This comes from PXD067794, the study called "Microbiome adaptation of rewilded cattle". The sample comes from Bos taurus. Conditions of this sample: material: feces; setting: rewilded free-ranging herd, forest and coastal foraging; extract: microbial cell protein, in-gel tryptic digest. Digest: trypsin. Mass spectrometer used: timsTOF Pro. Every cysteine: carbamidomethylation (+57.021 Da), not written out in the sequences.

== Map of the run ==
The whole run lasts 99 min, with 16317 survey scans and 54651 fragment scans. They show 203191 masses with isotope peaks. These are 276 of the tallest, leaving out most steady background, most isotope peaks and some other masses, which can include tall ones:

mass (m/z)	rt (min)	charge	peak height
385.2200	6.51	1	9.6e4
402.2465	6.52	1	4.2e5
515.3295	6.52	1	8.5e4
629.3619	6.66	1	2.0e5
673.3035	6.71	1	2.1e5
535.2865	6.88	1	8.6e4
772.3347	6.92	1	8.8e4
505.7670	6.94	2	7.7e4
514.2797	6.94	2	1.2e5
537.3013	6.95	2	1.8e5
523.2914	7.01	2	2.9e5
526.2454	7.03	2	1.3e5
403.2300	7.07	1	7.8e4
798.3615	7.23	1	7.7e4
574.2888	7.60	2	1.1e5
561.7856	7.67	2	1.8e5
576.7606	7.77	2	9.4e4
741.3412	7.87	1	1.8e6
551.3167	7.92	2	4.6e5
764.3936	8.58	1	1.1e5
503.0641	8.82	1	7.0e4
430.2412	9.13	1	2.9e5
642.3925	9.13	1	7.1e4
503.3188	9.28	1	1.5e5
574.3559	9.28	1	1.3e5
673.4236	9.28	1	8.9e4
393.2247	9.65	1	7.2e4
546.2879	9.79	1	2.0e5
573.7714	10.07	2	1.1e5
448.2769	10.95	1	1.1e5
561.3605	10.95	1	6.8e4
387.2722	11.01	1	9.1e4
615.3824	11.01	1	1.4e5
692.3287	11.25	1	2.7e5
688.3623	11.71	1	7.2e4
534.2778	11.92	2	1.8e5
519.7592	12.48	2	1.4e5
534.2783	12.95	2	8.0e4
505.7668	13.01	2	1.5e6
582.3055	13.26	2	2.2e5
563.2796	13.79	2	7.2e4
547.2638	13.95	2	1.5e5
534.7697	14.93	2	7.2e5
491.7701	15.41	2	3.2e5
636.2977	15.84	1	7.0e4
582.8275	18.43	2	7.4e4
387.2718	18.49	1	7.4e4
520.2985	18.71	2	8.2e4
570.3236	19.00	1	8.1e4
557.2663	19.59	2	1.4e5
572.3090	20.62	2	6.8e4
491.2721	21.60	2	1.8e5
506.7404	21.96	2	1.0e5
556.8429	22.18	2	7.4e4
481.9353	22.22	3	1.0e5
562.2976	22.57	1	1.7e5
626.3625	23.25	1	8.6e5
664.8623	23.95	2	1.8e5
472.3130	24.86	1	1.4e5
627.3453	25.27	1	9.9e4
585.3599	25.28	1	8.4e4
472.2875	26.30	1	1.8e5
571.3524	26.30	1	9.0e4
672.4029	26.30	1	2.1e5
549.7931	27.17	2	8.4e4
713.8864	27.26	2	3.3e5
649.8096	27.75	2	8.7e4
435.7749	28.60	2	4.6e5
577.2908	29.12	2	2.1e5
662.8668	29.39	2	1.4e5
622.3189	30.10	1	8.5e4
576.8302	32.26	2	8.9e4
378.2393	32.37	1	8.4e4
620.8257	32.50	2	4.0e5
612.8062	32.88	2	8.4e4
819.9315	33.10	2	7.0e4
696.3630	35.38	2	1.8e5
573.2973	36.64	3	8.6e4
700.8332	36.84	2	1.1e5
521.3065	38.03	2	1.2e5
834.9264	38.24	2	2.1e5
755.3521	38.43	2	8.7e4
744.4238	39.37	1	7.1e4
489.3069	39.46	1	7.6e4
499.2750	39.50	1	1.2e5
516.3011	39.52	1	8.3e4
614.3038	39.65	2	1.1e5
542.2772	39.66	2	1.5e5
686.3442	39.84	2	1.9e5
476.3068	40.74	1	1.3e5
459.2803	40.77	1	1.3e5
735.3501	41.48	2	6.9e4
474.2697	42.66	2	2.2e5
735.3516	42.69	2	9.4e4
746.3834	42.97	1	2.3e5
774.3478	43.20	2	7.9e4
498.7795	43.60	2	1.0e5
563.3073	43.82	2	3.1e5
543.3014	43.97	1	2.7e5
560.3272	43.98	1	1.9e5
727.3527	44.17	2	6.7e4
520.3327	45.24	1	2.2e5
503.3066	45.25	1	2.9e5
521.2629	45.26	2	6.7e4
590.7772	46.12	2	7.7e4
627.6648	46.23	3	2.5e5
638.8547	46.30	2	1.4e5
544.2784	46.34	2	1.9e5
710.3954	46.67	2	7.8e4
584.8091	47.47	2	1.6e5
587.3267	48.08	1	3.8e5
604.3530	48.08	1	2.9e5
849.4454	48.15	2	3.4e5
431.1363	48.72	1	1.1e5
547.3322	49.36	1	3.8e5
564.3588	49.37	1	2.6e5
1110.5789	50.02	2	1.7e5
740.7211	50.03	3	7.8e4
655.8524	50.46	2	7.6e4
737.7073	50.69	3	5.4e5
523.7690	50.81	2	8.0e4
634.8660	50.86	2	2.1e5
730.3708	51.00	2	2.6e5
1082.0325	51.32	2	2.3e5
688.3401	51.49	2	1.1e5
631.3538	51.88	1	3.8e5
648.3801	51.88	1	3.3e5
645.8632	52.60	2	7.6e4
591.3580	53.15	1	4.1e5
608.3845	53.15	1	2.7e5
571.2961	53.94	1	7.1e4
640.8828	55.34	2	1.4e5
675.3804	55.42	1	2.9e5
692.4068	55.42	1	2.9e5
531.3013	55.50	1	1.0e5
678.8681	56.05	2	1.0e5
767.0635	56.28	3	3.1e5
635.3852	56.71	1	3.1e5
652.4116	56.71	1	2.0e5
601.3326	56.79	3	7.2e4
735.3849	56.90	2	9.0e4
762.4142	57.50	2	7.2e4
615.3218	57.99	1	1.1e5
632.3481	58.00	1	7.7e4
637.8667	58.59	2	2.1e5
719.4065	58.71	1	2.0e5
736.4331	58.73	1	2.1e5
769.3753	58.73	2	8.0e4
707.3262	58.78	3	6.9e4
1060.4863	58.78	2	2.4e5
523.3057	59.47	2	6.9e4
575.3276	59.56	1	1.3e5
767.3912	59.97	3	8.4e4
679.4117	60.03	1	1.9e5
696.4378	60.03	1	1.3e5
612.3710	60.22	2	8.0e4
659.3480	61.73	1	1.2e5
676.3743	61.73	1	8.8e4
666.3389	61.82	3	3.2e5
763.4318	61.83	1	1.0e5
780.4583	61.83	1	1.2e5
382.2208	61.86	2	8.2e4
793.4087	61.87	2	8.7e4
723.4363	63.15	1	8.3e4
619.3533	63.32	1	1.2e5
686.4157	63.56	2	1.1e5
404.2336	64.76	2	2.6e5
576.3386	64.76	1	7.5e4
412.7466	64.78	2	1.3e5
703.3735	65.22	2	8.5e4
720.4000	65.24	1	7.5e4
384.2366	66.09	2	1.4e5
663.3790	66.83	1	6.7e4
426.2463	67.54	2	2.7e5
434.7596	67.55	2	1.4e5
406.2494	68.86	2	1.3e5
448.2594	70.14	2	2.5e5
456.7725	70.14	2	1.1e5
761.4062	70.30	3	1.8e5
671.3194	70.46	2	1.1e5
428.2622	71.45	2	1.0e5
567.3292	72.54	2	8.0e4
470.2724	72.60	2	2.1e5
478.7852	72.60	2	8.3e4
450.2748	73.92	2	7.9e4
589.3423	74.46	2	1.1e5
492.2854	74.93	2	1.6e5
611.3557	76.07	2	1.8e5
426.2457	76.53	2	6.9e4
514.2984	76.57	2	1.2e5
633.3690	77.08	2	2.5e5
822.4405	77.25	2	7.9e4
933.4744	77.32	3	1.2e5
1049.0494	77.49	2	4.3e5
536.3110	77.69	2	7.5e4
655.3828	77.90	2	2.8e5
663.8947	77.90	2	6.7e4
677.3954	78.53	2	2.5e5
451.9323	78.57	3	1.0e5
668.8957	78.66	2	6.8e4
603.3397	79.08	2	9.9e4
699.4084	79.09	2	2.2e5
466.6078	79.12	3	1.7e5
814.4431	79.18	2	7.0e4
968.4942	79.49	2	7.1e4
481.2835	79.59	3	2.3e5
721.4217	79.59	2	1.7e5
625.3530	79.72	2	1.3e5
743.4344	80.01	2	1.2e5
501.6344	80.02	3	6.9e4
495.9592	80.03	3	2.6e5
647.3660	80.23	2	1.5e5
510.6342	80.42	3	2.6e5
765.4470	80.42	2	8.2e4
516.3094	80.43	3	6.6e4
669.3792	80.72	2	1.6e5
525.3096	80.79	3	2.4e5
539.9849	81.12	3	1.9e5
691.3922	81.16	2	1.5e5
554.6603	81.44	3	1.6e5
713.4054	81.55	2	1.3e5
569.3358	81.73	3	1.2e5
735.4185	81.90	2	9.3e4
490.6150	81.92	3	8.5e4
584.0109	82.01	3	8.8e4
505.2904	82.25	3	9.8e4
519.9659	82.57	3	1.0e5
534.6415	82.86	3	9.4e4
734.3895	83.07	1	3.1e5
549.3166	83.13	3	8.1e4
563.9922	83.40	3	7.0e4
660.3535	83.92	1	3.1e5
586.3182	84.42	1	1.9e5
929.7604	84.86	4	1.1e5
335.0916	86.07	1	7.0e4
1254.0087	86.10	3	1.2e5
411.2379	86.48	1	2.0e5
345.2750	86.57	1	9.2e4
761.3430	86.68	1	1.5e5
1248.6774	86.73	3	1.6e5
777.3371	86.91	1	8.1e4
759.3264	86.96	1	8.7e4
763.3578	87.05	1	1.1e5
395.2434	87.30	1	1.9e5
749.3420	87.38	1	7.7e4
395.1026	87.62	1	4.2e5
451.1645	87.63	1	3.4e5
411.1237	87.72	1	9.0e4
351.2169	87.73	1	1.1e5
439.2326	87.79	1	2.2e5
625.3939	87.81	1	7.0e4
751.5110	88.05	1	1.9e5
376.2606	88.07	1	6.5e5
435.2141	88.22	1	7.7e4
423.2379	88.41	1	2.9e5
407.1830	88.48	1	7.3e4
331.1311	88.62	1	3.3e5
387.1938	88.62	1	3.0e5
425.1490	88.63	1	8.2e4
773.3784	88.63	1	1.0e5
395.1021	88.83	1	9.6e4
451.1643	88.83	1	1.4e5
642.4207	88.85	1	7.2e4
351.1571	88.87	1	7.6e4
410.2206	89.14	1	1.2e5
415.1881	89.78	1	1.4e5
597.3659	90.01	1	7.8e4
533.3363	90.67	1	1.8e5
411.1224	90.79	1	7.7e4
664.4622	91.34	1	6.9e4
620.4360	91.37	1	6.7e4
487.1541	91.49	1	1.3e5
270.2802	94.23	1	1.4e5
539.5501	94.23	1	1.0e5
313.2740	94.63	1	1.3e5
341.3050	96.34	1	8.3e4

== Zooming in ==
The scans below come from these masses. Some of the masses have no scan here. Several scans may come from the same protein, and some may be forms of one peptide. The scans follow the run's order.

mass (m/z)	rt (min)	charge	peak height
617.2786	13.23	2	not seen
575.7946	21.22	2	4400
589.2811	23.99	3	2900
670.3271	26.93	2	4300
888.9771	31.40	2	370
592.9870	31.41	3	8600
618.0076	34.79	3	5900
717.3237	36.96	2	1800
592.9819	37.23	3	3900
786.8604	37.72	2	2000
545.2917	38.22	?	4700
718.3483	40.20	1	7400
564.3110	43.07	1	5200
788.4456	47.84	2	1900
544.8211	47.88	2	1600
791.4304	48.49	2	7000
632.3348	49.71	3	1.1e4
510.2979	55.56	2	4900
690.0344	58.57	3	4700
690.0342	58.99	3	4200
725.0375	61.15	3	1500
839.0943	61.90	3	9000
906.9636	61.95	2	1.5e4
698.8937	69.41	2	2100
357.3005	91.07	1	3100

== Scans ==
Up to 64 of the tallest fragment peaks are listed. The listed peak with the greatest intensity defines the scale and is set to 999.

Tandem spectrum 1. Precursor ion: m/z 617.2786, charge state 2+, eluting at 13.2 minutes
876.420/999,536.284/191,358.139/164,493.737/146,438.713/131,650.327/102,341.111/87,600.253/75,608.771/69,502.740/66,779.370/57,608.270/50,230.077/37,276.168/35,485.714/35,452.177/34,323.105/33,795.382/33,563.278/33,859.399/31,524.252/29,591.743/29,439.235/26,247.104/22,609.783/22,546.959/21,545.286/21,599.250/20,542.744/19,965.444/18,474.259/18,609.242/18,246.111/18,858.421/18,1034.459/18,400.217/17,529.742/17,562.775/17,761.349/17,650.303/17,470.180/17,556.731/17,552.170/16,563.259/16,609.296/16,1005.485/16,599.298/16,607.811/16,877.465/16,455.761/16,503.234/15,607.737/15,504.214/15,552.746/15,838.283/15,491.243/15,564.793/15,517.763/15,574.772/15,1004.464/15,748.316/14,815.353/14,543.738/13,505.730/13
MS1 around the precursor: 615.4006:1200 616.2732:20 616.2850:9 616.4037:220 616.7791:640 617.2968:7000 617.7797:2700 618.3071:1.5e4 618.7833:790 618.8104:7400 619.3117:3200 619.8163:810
Proposed sequence: DNQPENPYTR
Probability: 99%
Protein: Mucin 13, cell surface associated (MUC13, E1BAQ3)
Annotation:
y2 276.168
y3 439.235
y4 536.284
y5 650.327
y6 779.370
y7 876.420
y7²⁺ 438.713
y8 1004.464
y8²⁺ 502.740
b2 230.077
b3 358.139
y6-H2O 761.349
y7-H2O 858.421
y7-NH3 859.399
y8-H2O²⁺ 493.737
b3-NH3 341.111
precursor-H2O²⁺ 608.270
precursor-NH3²⁺ 608.771
internal ENPY 504.214

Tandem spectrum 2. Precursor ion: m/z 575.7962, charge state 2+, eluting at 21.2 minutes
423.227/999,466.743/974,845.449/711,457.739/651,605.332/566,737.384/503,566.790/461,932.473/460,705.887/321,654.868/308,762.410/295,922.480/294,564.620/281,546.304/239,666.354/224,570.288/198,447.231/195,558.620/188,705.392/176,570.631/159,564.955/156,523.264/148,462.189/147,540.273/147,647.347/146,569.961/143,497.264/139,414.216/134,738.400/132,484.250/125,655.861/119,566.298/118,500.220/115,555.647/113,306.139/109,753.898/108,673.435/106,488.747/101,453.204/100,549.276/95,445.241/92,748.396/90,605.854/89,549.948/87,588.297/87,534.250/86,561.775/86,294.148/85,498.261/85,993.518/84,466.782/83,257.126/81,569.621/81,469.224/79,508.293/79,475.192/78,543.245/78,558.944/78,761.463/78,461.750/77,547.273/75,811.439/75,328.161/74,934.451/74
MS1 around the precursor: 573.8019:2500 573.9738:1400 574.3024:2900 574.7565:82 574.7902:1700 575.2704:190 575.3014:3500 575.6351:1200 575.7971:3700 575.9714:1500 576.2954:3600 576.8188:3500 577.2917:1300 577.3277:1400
Proposed sequence: AFSPTTVNTGR
Probability: 99%
Protein: Protein transport protein Sec61 subunit alpha isoform 1 (SEC61A1, Q5EA68)
Annotation:
y4 447.231
y5 546.304
y6 647.347
y7 748.396
y8 845.449
y8²⁺ 423.227
y9 932.473
y9²⁺ 466.743
y10²⁺ 540.273
y8-H2O²⁺ 414.216
y9-H2O²⁺ 457.739
precursor-H2O²⁺ 566.790

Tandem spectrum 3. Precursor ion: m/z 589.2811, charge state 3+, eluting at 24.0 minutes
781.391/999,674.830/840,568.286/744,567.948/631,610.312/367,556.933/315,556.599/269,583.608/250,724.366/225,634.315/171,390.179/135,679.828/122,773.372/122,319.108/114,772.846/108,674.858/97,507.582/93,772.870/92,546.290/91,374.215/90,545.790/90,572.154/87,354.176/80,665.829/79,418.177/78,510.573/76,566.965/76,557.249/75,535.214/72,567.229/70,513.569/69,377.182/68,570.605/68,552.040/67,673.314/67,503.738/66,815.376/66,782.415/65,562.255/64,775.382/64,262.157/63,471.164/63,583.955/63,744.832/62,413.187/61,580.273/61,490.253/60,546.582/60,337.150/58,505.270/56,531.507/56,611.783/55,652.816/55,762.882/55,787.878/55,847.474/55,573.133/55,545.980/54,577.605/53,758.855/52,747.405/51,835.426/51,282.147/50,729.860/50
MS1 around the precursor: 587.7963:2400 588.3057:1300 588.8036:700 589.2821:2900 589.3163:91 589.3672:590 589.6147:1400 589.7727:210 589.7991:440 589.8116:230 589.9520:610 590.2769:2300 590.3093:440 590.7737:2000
Proposed sequence: GM[+15.9949]NVEEETLIEKDSR
Probability: 99%
Protein: Mucin 13, cell surface associated (MUC13, E1BAQ3)
Annotation:
y3 377.182
y4 505.270
y5 634.315
y6 747.405
y9²⁺ 545.790
y10²⁺ 610.312
y11²⁺ 674.830
y12²⁺ 724.366
y13²⁺ 781.391
b3 319.108
b4 418.177
y11-H2O²⁺ 665.829
y13-NH3²⁺ 772.870
b4-CH4SO 354.176
a4 390.179
precursor-CH4SO³⁺ 567.948
precursor-NH3³⁺ 583.608
y9²⁺ isotope 546.290
precursor-CH4SO³⁺ isotope 568.286
y13-NH3²⁺ isotope 773.372

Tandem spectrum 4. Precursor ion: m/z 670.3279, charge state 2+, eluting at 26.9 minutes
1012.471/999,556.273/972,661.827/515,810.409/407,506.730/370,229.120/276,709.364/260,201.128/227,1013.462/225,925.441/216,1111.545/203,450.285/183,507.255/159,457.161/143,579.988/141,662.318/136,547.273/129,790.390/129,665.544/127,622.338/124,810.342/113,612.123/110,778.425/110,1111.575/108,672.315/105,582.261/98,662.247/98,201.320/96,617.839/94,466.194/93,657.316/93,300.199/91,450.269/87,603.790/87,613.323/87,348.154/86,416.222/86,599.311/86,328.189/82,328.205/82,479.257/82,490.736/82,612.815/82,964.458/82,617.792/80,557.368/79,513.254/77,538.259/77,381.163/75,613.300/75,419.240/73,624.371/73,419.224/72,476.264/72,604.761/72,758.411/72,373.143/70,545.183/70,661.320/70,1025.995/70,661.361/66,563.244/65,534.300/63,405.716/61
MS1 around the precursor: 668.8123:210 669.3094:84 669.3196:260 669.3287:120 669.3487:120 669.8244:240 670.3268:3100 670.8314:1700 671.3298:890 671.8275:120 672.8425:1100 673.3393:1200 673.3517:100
Proposed sequence: DIVSDTSGDFRK
Probability: 99%
Protein: Annexin A2 (ANXA2, P04272)
Annotation:
y3 450.285
y5 622.338
y6 709.364
y7 810.409
y7²⁺ 405.716
y8 925.441
y9 1012.471
y9²⁺ 506.730
y10 1111.545
y10²⁺ 556.273
y11²⁺ 612.815
b2 229.120
b3 328.189
y10-H2O²⁺ 547.273
precursor-H2O²⁺ 661.320
precursor-NH3²⁺ 661.827

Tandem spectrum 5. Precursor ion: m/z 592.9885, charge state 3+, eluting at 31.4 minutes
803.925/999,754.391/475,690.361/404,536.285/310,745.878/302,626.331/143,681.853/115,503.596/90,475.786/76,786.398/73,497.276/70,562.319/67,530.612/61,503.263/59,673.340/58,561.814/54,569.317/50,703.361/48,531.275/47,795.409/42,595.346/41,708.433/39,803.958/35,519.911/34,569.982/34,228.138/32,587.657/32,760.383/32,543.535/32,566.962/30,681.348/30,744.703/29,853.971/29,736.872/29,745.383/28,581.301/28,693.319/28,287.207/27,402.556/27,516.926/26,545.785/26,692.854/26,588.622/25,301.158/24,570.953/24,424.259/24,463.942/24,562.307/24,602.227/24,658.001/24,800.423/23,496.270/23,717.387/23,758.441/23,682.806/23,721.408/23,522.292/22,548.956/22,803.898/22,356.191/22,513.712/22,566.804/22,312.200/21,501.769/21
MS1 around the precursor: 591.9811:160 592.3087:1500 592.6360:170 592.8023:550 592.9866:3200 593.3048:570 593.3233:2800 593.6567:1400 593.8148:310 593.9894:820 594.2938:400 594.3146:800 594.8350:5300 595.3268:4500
Proposed sequence: AVVQQEGDNKLVTTFK
Probability: 99%
Protein: Fatty acid-binding protein, liver (FABP1, P80425)
Annotation:
y4 496.270
y5 595.346
y6 708.433
y8²⁺ 475.786
y10²⁺ 561.814
y11²⁺ 626.331
y12²⁺ 690.361
y13²⁺ 754.391
y13³⁺ 503.263
y14²⁺ 803.925
y14³⁺ 536.285
y12-H2O²⁺ 681.348
y12-NH3²⁺ 681.853
y13-H2O²⁺ 745.383
y13-NH3²⁺ 745.878
y14-NH3²⁺ 795.409
internal VQQ 356.191
y13³⁺ isotope 503.596
y10²⁺ isotope 562.319

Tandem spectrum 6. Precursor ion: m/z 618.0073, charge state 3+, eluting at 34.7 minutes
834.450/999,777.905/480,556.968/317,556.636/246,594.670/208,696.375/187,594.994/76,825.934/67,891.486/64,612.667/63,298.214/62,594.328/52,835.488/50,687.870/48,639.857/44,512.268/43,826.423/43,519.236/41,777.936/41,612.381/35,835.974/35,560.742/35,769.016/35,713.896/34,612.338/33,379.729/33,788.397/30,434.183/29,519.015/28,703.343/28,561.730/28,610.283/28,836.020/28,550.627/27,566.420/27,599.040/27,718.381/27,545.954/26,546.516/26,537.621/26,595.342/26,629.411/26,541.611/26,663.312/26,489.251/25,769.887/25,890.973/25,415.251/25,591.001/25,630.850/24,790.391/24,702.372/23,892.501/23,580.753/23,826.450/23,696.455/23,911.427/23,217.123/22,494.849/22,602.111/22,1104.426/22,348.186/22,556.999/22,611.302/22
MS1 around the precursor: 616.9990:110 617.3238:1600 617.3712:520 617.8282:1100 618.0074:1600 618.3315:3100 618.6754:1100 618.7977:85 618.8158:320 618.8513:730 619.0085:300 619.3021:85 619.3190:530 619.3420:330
Proposed sequence: AILYNYREAENLKVR
Probability: 99%
Protein: Complement C3 (C3, Q2UVX4)
Annotation:
y5 629.411
y6²⁺ 379.729
y7²⁺ 415.251
y11²⁺ 696.375
y12²⁺ 777.905
y13²⁺ 834.450
y13³⁺ 556.636
y14³⁺ 594.328
b3 298.214
b8²⁺ 512.268
y5-NH3 612.381
y11-NH3²⁺ 687.870
y13-NH3²⁺ 825.934
precursor-NH3³⁺ 612.338
y13³⁺ isotope 556.968
precursor-NH3³⁺ isotope 612.667

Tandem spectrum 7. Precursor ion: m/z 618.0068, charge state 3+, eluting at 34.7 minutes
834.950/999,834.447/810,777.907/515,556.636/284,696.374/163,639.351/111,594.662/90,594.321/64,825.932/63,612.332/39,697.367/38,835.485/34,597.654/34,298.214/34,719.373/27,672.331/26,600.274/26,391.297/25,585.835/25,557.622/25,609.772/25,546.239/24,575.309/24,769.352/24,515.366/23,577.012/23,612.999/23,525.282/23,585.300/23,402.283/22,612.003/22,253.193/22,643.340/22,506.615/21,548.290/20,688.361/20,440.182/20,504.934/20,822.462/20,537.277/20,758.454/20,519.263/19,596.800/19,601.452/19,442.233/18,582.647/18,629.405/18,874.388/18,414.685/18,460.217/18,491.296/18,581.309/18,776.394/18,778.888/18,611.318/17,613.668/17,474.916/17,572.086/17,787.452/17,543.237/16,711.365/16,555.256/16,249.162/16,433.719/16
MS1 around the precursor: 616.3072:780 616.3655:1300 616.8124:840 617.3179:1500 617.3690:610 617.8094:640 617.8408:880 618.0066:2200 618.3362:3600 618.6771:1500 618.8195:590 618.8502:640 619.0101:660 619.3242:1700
The same precursor as scan 6 and at about the same time. The peaks in common include scan 6's b3, y5, y11²⁺, y12²⁺, y13²⁺ and y13³⁺.
Proposed sequence: AILYNYREAENLKVR
Probability: 99%
Protein: Complement C3 (C3, Q2UVX4)
Annotation:
y3 402.283
y4 515.366
y5 629.405
y6 758.454
y10²⁺ 639.351
y11²⁺ 696.374
y12²⁺ 777.907
y13²⁺ 834.447
y13³⁺ 556.636
b3 298.214
y13-NH3²⁺ 825.932
precursor-H2O³⁺ 612.003
precursor-NH3³⁺ 612.332
y13²⁺ isotope 834.950

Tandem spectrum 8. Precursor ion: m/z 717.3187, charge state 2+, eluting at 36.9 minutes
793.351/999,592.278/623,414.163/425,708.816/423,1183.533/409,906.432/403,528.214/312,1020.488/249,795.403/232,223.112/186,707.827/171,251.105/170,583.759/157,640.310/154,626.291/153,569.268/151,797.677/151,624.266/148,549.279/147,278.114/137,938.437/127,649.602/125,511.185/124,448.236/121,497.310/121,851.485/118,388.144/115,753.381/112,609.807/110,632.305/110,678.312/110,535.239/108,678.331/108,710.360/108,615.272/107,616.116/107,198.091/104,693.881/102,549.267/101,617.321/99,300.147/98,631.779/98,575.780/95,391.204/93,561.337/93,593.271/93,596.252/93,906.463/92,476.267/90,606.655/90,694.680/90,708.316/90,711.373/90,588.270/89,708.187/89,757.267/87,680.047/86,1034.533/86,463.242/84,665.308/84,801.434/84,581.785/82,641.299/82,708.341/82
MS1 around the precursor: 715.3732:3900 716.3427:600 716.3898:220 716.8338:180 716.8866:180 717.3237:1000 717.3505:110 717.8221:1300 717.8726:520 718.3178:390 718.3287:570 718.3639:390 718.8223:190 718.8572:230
Proposed sequence: SYYNLDETCIR
Probability: 99%
Protein: Complement C3 (C3, Q2UVX4)
Annotation:
y3 448.236
y4 549.279
y5 678.331
y6 793.351
y7 906.432
y8 1020.488
y9 1183.533
y9²⁺ 592.278
b2 251.105
b3 414.163
b4 528.214
b5 641.299
y9-NH3²⁺ 583.759
y10-NH3²⁺ 665.308
b4-NH3 511.185
b5-NH3 624.266
a2 223.112
precursor-H2O²⁺ 708.316
precursor-NH3²⁺ 708.816
internal YN 278.114

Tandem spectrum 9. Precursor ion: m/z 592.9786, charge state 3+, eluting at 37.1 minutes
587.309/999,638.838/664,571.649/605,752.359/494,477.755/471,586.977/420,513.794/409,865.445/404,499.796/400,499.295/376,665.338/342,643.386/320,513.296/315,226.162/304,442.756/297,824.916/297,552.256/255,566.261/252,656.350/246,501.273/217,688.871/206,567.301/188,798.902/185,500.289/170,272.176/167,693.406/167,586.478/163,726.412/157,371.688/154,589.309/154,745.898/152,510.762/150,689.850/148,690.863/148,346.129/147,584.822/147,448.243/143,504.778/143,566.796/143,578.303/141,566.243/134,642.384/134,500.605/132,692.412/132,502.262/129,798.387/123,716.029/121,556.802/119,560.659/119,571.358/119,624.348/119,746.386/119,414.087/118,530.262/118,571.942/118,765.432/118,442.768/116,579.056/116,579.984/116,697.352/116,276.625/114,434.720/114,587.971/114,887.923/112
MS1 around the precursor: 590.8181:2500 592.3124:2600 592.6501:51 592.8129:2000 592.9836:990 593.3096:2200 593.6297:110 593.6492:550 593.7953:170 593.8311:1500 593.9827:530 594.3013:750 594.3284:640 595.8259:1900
Proposed sequence: KGTDVPKWISIM[+15.9949]TER
Probability: 99%
Protein: Annexin A2 (ANXA2, P04272)
Annotation:
y4²⁺ 276.625
y5 665.338
y6 752.359
y7 865.445
y10²⁺ 638.838
y12²⁺ 745.898
y14²⁺ 824.916
b5 501.273
b7 726.412
b9²⁺ 513.296
b10²⁺ 556.802
b8-NH3²⁺ 448.243
b9-NH3²⁺ 504.778
precursor-CH4SO³⁺ 571.649
precursor-H2O³⁺ 586.977
precursor-NH3³⁺ 587.309
internal WISI 500.289

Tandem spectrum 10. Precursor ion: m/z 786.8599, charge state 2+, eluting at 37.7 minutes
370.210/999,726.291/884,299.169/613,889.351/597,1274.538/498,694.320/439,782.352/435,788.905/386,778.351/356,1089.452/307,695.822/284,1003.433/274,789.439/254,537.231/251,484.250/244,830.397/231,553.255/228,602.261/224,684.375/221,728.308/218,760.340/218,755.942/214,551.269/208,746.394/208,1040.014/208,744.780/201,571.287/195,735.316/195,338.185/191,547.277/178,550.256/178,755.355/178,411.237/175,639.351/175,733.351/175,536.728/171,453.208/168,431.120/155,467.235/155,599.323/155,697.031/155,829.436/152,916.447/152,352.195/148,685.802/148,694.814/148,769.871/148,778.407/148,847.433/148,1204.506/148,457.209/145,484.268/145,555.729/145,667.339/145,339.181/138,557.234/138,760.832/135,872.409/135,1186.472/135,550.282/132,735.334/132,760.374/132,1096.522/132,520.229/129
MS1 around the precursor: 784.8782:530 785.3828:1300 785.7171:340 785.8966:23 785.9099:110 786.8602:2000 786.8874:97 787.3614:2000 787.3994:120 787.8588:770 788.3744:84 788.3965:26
Proposed sequence: NALANSLYCP[+15.9949]DYR
Probability: 90%
Protein: Cytochrome b-c1 complex subunit 2, mitochondrial (UQCRC2, P23004)
Annotation:
y2 338.185
y3 453.208
y5 726.291
y6 889.351
y8 1089.452
y9²⁺ 602.261
y10 1274.538
y11²⁺ 694.320
b3 299.169
b4 370.210
b5 484.250
b6 571.287
b7 684.375
b8 847.433
y8-NH3²⁺ 536.728
y9-NH3 1186.472
y11-NH3²⁺ 685.802
b4-H2O 352.195
b7-NH3 667.339
b8-H2O 829.436
b8-NH3 830.397
precursor-NH3²⁺ 778.351

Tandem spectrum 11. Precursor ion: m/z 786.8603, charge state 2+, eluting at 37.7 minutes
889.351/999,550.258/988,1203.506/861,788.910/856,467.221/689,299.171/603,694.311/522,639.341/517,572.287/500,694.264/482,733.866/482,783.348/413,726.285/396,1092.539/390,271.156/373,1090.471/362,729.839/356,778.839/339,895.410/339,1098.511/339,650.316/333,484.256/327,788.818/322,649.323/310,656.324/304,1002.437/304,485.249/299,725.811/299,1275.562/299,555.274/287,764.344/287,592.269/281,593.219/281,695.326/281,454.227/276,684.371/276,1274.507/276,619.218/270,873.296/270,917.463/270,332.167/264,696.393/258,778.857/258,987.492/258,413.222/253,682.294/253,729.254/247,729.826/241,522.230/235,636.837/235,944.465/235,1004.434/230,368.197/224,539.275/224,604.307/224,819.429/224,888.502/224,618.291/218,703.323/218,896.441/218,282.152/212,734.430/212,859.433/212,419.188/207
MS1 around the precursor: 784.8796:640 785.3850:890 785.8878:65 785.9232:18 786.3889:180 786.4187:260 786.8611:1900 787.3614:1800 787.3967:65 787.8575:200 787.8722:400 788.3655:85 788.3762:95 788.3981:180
The same precursor as scan 10 and at about the same time. Recurring here: scan 10's b3, b5, b7, y5, y6 and y11²⁺.
Proposed sequence: NALANSLYCP[+15.9949]DYR
Probability: 70%
Could also be: something unlisted (confidence 30%)
Protein: Cytochrome b-c1 complex subunit 2, mitochondrial (UQCRC2, P23004), if the peptide is right
Annotation:
y5 726.285
y6 889.351
y7 1002.437
y9 1203.506
y11²⁺ 694.311
y12²⁺ 729.839
b3 299.171
b5 484.256
b7 684.371
b5-NH3 467.221

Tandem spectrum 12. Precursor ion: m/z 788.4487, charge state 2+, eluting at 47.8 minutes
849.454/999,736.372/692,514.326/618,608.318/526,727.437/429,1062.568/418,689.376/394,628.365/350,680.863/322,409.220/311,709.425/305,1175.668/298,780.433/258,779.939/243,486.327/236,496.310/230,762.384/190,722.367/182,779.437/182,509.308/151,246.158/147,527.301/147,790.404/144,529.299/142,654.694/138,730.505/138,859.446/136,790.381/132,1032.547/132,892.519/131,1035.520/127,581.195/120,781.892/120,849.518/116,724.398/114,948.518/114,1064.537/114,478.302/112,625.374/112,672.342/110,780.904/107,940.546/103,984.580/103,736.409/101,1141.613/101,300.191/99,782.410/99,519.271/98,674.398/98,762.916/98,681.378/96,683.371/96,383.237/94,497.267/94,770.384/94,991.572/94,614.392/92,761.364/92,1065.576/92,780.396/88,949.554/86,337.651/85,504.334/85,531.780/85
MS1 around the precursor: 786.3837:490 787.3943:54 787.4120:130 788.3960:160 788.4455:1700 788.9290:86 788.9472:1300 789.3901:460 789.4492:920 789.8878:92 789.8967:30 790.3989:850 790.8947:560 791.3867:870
Proposed sequence: VVTTLNVIQAQYAR
Probability: 99%
Protein: Unconventional myosin-Ia (MYO1A, P10568)
Annotation:
y2 246.158
y3 409.220
y5 608.318
y6 736.372
y7 849.454
y8 948.518
y9 1062.568
y9²⁺ 531.780
y10 1175.668
y12²⁺ 689.376
b3 300.191
b5 514.326
b6 628.365
b7 727.437
y4-H2O 519.271
y12-NH3²⁺ 680.863
b5-H2O 496.310
b7-H2O 709.425
a5 486.327
precursor-H2O²⁺ 779.437
precursor-NH3²⁺ 779.939

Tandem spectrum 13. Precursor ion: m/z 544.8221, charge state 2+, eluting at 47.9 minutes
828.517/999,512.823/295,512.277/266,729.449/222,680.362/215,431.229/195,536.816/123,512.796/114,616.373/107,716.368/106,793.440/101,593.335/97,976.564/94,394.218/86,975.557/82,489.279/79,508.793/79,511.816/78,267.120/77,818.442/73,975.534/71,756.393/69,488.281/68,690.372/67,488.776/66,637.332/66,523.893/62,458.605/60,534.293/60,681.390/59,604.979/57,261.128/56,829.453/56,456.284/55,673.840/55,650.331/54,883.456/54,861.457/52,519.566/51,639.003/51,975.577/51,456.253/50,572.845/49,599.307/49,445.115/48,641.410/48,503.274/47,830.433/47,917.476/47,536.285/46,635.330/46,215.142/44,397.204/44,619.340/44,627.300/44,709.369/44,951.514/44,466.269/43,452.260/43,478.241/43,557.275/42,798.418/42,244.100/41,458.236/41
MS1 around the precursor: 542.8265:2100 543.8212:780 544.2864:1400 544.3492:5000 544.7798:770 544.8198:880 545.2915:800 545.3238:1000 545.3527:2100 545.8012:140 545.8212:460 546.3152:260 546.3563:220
Proposed sequence: IM[+15.9949]VIENIIK
Probability: 99%
Protein: Complement C3 (C3, Q2UVX4)
Annotation:
y5 616.373
y6 729.449
y7 828.517
y8 975.557
y8²⁺ 488.281
b2 261.128
b6 716.368
b7 829.453
y8-CH4SO²⁺ 456.284
precursor-CH4SO²⁺ 512.823
y8 isotope 976.564

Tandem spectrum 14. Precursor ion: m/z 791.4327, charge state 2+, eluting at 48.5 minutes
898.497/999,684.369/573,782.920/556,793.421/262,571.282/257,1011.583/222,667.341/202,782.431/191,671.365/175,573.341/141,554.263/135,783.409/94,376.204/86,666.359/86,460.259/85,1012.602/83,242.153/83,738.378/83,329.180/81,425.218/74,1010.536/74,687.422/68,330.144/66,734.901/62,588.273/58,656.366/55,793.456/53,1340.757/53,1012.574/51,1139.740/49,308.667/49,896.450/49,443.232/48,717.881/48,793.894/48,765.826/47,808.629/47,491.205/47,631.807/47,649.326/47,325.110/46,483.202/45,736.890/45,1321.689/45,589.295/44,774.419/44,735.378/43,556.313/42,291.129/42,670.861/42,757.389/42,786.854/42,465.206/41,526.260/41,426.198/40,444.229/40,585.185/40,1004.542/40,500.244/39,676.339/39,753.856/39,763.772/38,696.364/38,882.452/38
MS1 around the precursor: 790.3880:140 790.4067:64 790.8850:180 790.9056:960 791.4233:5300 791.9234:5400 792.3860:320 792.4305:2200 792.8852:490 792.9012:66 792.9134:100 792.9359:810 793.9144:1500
Proposed sequence: LQSNGALPDILQQGK
Probability: 99%
Protein: Chymotrypsin-like elastase family member 2A (CELA2A, Q29461)
Annotation:
y4 460.259
y5 573.341
y8 898.497
y9 1011.583
y13²⁺ 670.861
y14²⁺ 734.901
b2 242.153
b3 329.180
b4 443.232
b5 500.244
b6 571.282
b7 684.369
b9 896.450
y5-NH3 556.313
b4-H2O 425.218
b4-NH3 426.198
b6-NH3 554.263
b7-H2O 666.359
b7-NH3 667.341
precursor-H2O²⁺ 782.431
precursor-NH3²⁺ 782.920
internal QSN 330.144

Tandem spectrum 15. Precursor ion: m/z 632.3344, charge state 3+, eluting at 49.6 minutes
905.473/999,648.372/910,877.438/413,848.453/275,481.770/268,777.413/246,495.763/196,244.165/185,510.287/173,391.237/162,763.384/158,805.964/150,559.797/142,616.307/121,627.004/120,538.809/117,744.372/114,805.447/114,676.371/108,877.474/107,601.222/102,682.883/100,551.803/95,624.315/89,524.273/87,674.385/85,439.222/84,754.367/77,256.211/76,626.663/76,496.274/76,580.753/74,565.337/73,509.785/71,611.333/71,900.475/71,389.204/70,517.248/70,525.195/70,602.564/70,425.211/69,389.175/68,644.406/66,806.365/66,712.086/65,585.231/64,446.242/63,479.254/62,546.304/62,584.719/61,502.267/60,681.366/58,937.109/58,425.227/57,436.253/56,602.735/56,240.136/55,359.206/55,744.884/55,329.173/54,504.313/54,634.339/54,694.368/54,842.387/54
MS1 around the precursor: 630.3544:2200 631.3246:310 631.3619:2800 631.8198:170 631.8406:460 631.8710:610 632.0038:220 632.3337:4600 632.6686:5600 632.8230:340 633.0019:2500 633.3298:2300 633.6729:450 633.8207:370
Proposed sequence: LKETGFSNLGAEGSIFPK
Probability: 99%
Protein: Mucin 13, cell surface associated (MUC13, E1BAQ3)
Annotation:
y2 244.165
y3 391.237
y4 504.313
y6 648.372
y7 777.413
y7²⁺ 389.204
y8 848.453
y9 905.473
y10²⁺ 509.785
b6 676.371
b7 763.384
b8 877.438
b8²⁺ 439.222
b9²⁺ 495.763
b10²⁺ 524.273
b11²⁺ 559.797
b12²⁺ 624.315
y15-NH3²⁺ 754.367
b15-NH3²⁺ 744.372
precursor-NH3³⁺ 626.663

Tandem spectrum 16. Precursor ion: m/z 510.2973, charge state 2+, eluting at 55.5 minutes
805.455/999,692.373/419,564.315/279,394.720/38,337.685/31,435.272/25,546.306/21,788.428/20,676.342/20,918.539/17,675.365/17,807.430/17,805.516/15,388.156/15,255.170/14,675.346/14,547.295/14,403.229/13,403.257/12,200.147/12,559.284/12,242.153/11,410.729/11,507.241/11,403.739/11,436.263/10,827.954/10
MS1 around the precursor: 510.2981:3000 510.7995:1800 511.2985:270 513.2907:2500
Proposed sequence: TILQEFIR
Probability: 99%
Protein: Solute carrier family 26 member 3 (SLC26A3, F1N207)
Annotation:
y3 435.272
y4 564.315
y5 692.373
y6 805.455
y6²⁺ 403.229
y7 918.539
y4-H2O 546.306
y5-NH3 675.346
y5-H2O²⁺ 337.685
y6-NH3 788.428
y6-NH3²⁺ 394.720

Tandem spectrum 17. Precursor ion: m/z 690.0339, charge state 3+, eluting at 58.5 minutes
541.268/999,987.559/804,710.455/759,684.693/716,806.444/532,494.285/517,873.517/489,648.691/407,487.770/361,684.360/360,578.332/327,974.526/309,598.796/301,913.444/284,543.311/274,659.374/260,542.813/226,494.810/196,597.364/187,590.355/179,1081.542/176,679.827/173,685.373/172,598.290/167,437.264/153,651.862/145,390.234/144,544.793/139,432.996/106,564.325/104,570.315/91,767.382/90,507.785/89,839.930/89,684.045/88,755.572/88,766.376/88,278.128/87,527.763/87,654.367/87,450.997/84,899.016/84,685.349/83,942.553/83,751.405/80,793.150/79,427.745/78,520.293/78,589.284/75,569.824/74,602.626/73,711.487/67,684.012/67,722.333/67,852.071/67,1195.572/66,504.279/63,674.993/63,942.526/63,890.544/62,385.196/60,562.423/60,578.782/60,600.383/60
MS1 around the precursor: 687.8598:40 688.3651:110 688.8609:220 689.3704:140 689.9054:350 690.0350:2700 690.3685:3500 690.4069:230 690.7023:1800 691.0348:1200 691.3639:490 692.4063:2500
Proposed sequence: none found

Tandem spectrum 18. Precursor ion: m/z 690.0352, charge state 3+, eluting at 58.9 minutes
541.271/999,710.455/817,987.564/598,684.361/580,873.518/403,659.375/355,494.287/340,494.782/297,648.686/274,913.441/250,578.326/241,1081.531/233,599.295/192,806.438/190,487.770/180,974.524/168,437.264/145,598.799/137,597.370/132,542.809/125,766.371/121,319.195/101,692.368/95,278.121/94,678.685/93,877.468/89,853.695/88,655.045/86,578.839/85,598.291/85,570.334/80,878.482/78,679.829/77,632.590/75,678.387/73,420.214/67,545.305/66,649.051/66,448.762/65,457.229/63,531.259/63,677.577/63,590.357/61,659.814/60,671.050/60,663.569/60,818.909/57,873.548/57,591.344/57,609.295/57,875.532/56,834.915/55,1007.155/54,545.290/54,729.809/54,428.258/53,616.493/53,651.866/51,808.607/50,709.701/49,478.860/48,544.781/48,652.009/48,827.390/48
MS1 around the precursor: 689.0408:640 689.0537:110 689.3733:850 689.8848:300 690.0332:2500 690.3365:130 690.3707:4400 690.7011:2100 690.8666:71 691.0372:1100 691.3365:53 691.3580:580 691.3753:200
Proposed sequence: no peptide assigned

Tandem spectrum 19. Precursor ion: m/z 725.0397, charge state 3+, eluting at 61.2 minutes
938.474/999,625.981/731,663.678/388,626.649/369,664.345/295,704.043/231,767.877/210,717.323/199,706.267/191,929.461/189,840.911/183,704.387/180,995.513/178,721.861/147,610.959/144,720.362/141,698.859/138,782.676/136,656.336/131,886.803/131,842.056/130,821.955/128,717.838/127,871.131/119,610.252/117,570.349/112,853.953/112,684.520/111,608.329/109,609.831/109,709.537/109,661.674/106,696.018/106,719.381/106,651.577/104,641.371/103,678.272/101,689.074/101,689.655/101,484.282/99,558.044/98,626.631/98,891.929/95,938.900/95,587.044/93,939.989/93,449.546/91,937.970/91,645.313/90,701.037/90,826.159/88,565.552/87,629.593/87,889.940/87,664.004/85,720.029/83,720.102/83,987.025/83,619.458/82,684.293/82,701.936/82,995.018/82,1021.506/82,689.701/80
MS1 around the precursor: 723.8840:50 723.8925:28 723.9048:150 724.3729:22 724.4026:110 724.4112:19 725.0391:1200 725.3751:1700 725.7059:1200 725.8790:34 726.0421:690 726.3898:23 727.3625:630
Proposed sequence: SPLPVFVYTRPVFSDM[+15.9949]SSK
Probability: 25%
Could also be: SPLPVFVYTRP[+15.9949]VFSDMSSK (confidence 5%); something unlisted (confidence 70%)
Protein: Hyaluronidase (LOC509761, F1MZM9), if the peptide is right
Annotation, taking the likeliest candidate:
y15²⁺ 889.940
y16²⁺ 938.474
y16³⁺ 625.981
y17²⁺ 995.018
y17³⁺ 663.678
b6 641.371
y16-H2O²⁺ 929.461
y17²⁺ isotope 995.513

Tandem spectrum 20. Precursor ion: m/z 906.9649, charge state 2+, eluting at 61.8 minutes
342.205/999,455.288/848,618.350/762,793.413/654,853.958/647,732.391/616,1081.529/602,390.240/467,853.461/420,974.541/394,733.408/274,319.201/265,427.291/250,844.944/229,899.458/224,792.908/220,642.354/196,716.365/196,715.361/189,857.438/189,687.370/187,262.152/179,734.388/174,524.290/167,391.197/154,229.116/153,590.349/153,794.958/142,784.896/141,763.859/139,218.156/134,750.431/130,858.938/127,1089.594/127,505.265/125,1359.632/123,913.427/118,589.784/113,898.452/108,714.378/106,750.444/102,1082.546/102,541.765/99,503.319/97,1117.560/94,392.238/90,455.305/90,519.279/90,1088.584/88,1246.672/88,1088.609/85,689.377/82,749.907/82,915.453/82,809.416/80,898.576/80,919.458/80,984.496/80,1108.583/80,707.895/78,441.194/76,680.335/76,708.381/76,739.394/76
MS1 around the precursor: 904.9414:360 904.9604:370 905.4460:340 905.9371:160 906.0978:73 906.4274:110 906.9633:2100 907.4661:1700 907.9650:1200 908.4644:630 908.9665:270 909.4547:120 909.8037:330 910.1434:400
Proposed sequence: none found

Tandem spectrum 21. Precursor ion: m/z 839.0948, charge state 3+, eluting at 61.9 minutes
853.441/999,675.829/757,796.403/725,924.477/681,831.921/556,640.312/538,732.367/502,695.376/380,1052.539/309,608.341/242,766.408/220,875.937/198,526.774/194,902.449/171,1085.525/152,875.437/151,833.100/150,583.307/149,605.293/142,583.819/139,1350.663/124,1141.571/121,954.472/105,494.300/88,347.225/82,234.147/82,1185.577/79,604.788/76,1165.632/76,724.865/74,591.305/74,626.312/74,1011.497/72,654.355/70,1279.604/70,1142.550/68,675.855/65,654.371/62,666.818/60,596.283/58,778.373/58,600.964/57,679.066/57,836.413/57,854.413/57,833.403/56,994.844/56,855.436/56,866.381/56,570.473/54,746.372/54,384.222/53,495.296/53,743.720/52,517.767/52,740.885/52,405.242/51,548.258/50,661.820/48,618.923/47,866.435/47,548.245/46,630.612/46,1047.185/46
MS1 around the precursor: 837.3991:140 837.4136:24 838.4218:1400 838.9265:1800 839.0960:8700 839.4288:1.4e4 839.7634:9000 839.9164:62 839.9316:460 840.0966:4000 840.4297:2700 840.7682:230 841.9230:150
Proposed sequence: no peptide assigned

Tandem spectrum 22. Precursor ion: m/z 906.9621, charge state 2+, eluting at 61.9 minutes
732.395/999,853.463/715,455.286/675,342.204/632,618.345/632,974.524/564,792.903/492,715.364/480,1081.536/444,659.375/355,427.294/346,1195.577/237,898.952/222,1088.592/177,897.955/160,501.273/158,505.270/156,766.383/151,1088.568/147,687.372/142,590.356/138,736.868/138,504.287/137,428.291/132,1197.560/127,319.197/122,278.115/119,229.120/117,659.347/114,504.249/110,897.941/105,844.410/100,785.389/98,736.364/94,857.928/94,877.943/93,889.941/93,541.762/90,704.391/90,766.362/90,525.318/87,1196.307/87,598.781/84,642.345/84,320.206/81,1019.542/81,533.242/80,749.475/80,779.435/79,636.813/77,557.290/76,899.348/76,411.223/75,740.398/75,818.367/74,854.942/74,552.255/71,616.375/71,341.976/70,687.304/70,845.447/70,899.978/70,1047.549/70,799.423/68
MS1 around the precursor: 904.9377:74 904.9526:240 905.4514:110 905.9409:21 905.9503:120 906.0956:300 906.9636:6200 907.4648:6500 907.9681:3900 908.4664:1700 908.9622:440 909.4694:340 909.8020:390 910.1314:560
Proposed sequence: unknown

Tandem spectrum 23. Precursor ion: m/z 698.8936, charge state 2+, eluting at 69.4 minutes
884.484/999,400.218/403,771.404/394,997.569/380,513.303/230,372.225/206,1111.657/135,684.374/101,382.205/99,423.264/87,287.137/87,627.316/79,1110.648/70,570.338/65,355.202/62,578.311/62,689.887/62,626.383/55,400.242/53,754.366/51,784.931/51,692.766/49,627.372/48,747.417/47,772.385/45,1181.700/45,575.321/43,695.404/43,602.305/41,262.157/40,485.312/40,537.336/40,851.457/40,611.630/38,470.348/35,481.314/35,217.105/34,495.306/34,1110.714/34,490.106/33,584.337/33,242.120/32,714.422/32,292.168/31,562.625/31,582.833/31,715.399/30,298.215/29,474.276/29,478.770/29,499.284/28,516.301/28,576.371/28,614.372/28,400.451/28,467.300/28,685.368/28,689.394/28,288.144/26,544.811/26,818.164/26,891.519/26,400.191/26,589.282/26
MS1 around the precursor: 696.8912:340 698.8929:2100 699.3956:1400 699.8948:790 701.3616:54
Proposed sequence: SGAALILSNFIYK
Probability: 99%
Protein: Unconventional myosin-Ia (MYO1A, P10568)
Annotation:
y3 423.264
y4 570.338
y5 684.374
y6 771.404
y7 884.484
y8 997.569
y8²⁺ 499.284
y9 1110.648
y10 1181.700
b4 287.137
b5 400.218
b6 513.303
b7 626.383
y2-H2O 292.168
y6-NH3 754.366
y10-NH3²⁺ 582.833
b5-H2O 382.205
b8-H2O 695.404
a5 372.225
precursor-H2O²⁺ 689.887
internal ALI 298.215

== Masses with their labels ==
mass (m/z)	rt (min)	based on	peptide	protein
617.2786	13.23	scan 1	DNQPENPYTR	MUC13
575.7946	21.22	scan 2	AFSPTTVNTGR	SEC61A1
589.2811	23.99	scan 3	GM[+15.9949]NVEEETLIEKDSR	MUC13
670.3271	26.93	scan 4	DIVSDTSGDFRK	ANXA2
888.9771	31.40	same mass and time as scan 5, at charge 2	AVVQQEGDNKLVTTFK	FABP1
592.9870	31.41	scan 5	AVVQQEGDNKLVTTFK	FABP1
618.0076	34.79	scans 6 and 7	AILYNYREAENLKVR	C3
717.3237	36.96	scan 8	SYYNLDETCIR	C3
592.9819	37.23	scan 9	KGTDVPKWISIM[+15.9949]TER	ANXA2
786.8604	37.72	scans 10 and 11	NALANSLYCP[+15.9949]DYR	UQCRC2
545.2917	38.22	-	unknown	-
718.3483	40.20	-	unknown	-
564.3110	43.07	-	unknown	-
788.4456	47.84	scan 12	VVTTLNVIQAQYAR	MYO1A
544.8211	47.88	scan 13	IM[+15.9949]VIENIIK	C3
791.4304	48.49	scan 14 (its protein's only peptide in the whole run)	LQSNGALPDILQQGK	CELA2A (rests on one peptide)
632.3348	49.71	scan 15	LKETGFSNLGAEGSIFPK	MUC13
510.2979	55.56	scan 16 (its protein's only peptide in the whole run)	TILQEFIR	SLC26A3 (rests on one peptide)
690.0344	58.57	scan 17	unknown	-
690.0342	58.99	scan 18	unknown	-
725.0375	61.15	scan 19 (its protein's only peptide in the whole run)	SPLPVFVYTRPVFSDM[+15.9949]SSK (only a guess)	Hyaluronidase (F1MZM9), if the peptide is right (rests on one peptide)
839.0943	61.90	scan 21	unknown	-
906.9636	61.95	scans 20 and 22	unknown	-
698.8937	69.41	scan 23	SGAALILSNFIYK	MYO1A
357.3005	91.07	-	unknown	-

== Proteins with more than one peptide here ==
- Scans 1, 3 and 15: 3 peptides of Mucin 13, cell surface associated (MUC13, E1BAQ3). These scans cover residues 240-254, 258-275 and 283-292 of its 299 residues.
- Scans 4 and 9: 2 peptides of Annexin A2 (ANXA2, P04272). These scans cover residues 158-169 and 206-220 of its 339 residues.
- Scans 6, 7, 8 and 13: 3 peptides of Complement C3 (C3, Q2UVX4). These scans cover residues 848-862, 1479-1489 and 1560-1568 of its 1661 residues.
- Scans 12 and 23: 2 peptides of Unconventional myosin-Ia (MYO1A, P10568). These scans cover residues 329-342 and 769-781 of its 1043 residues.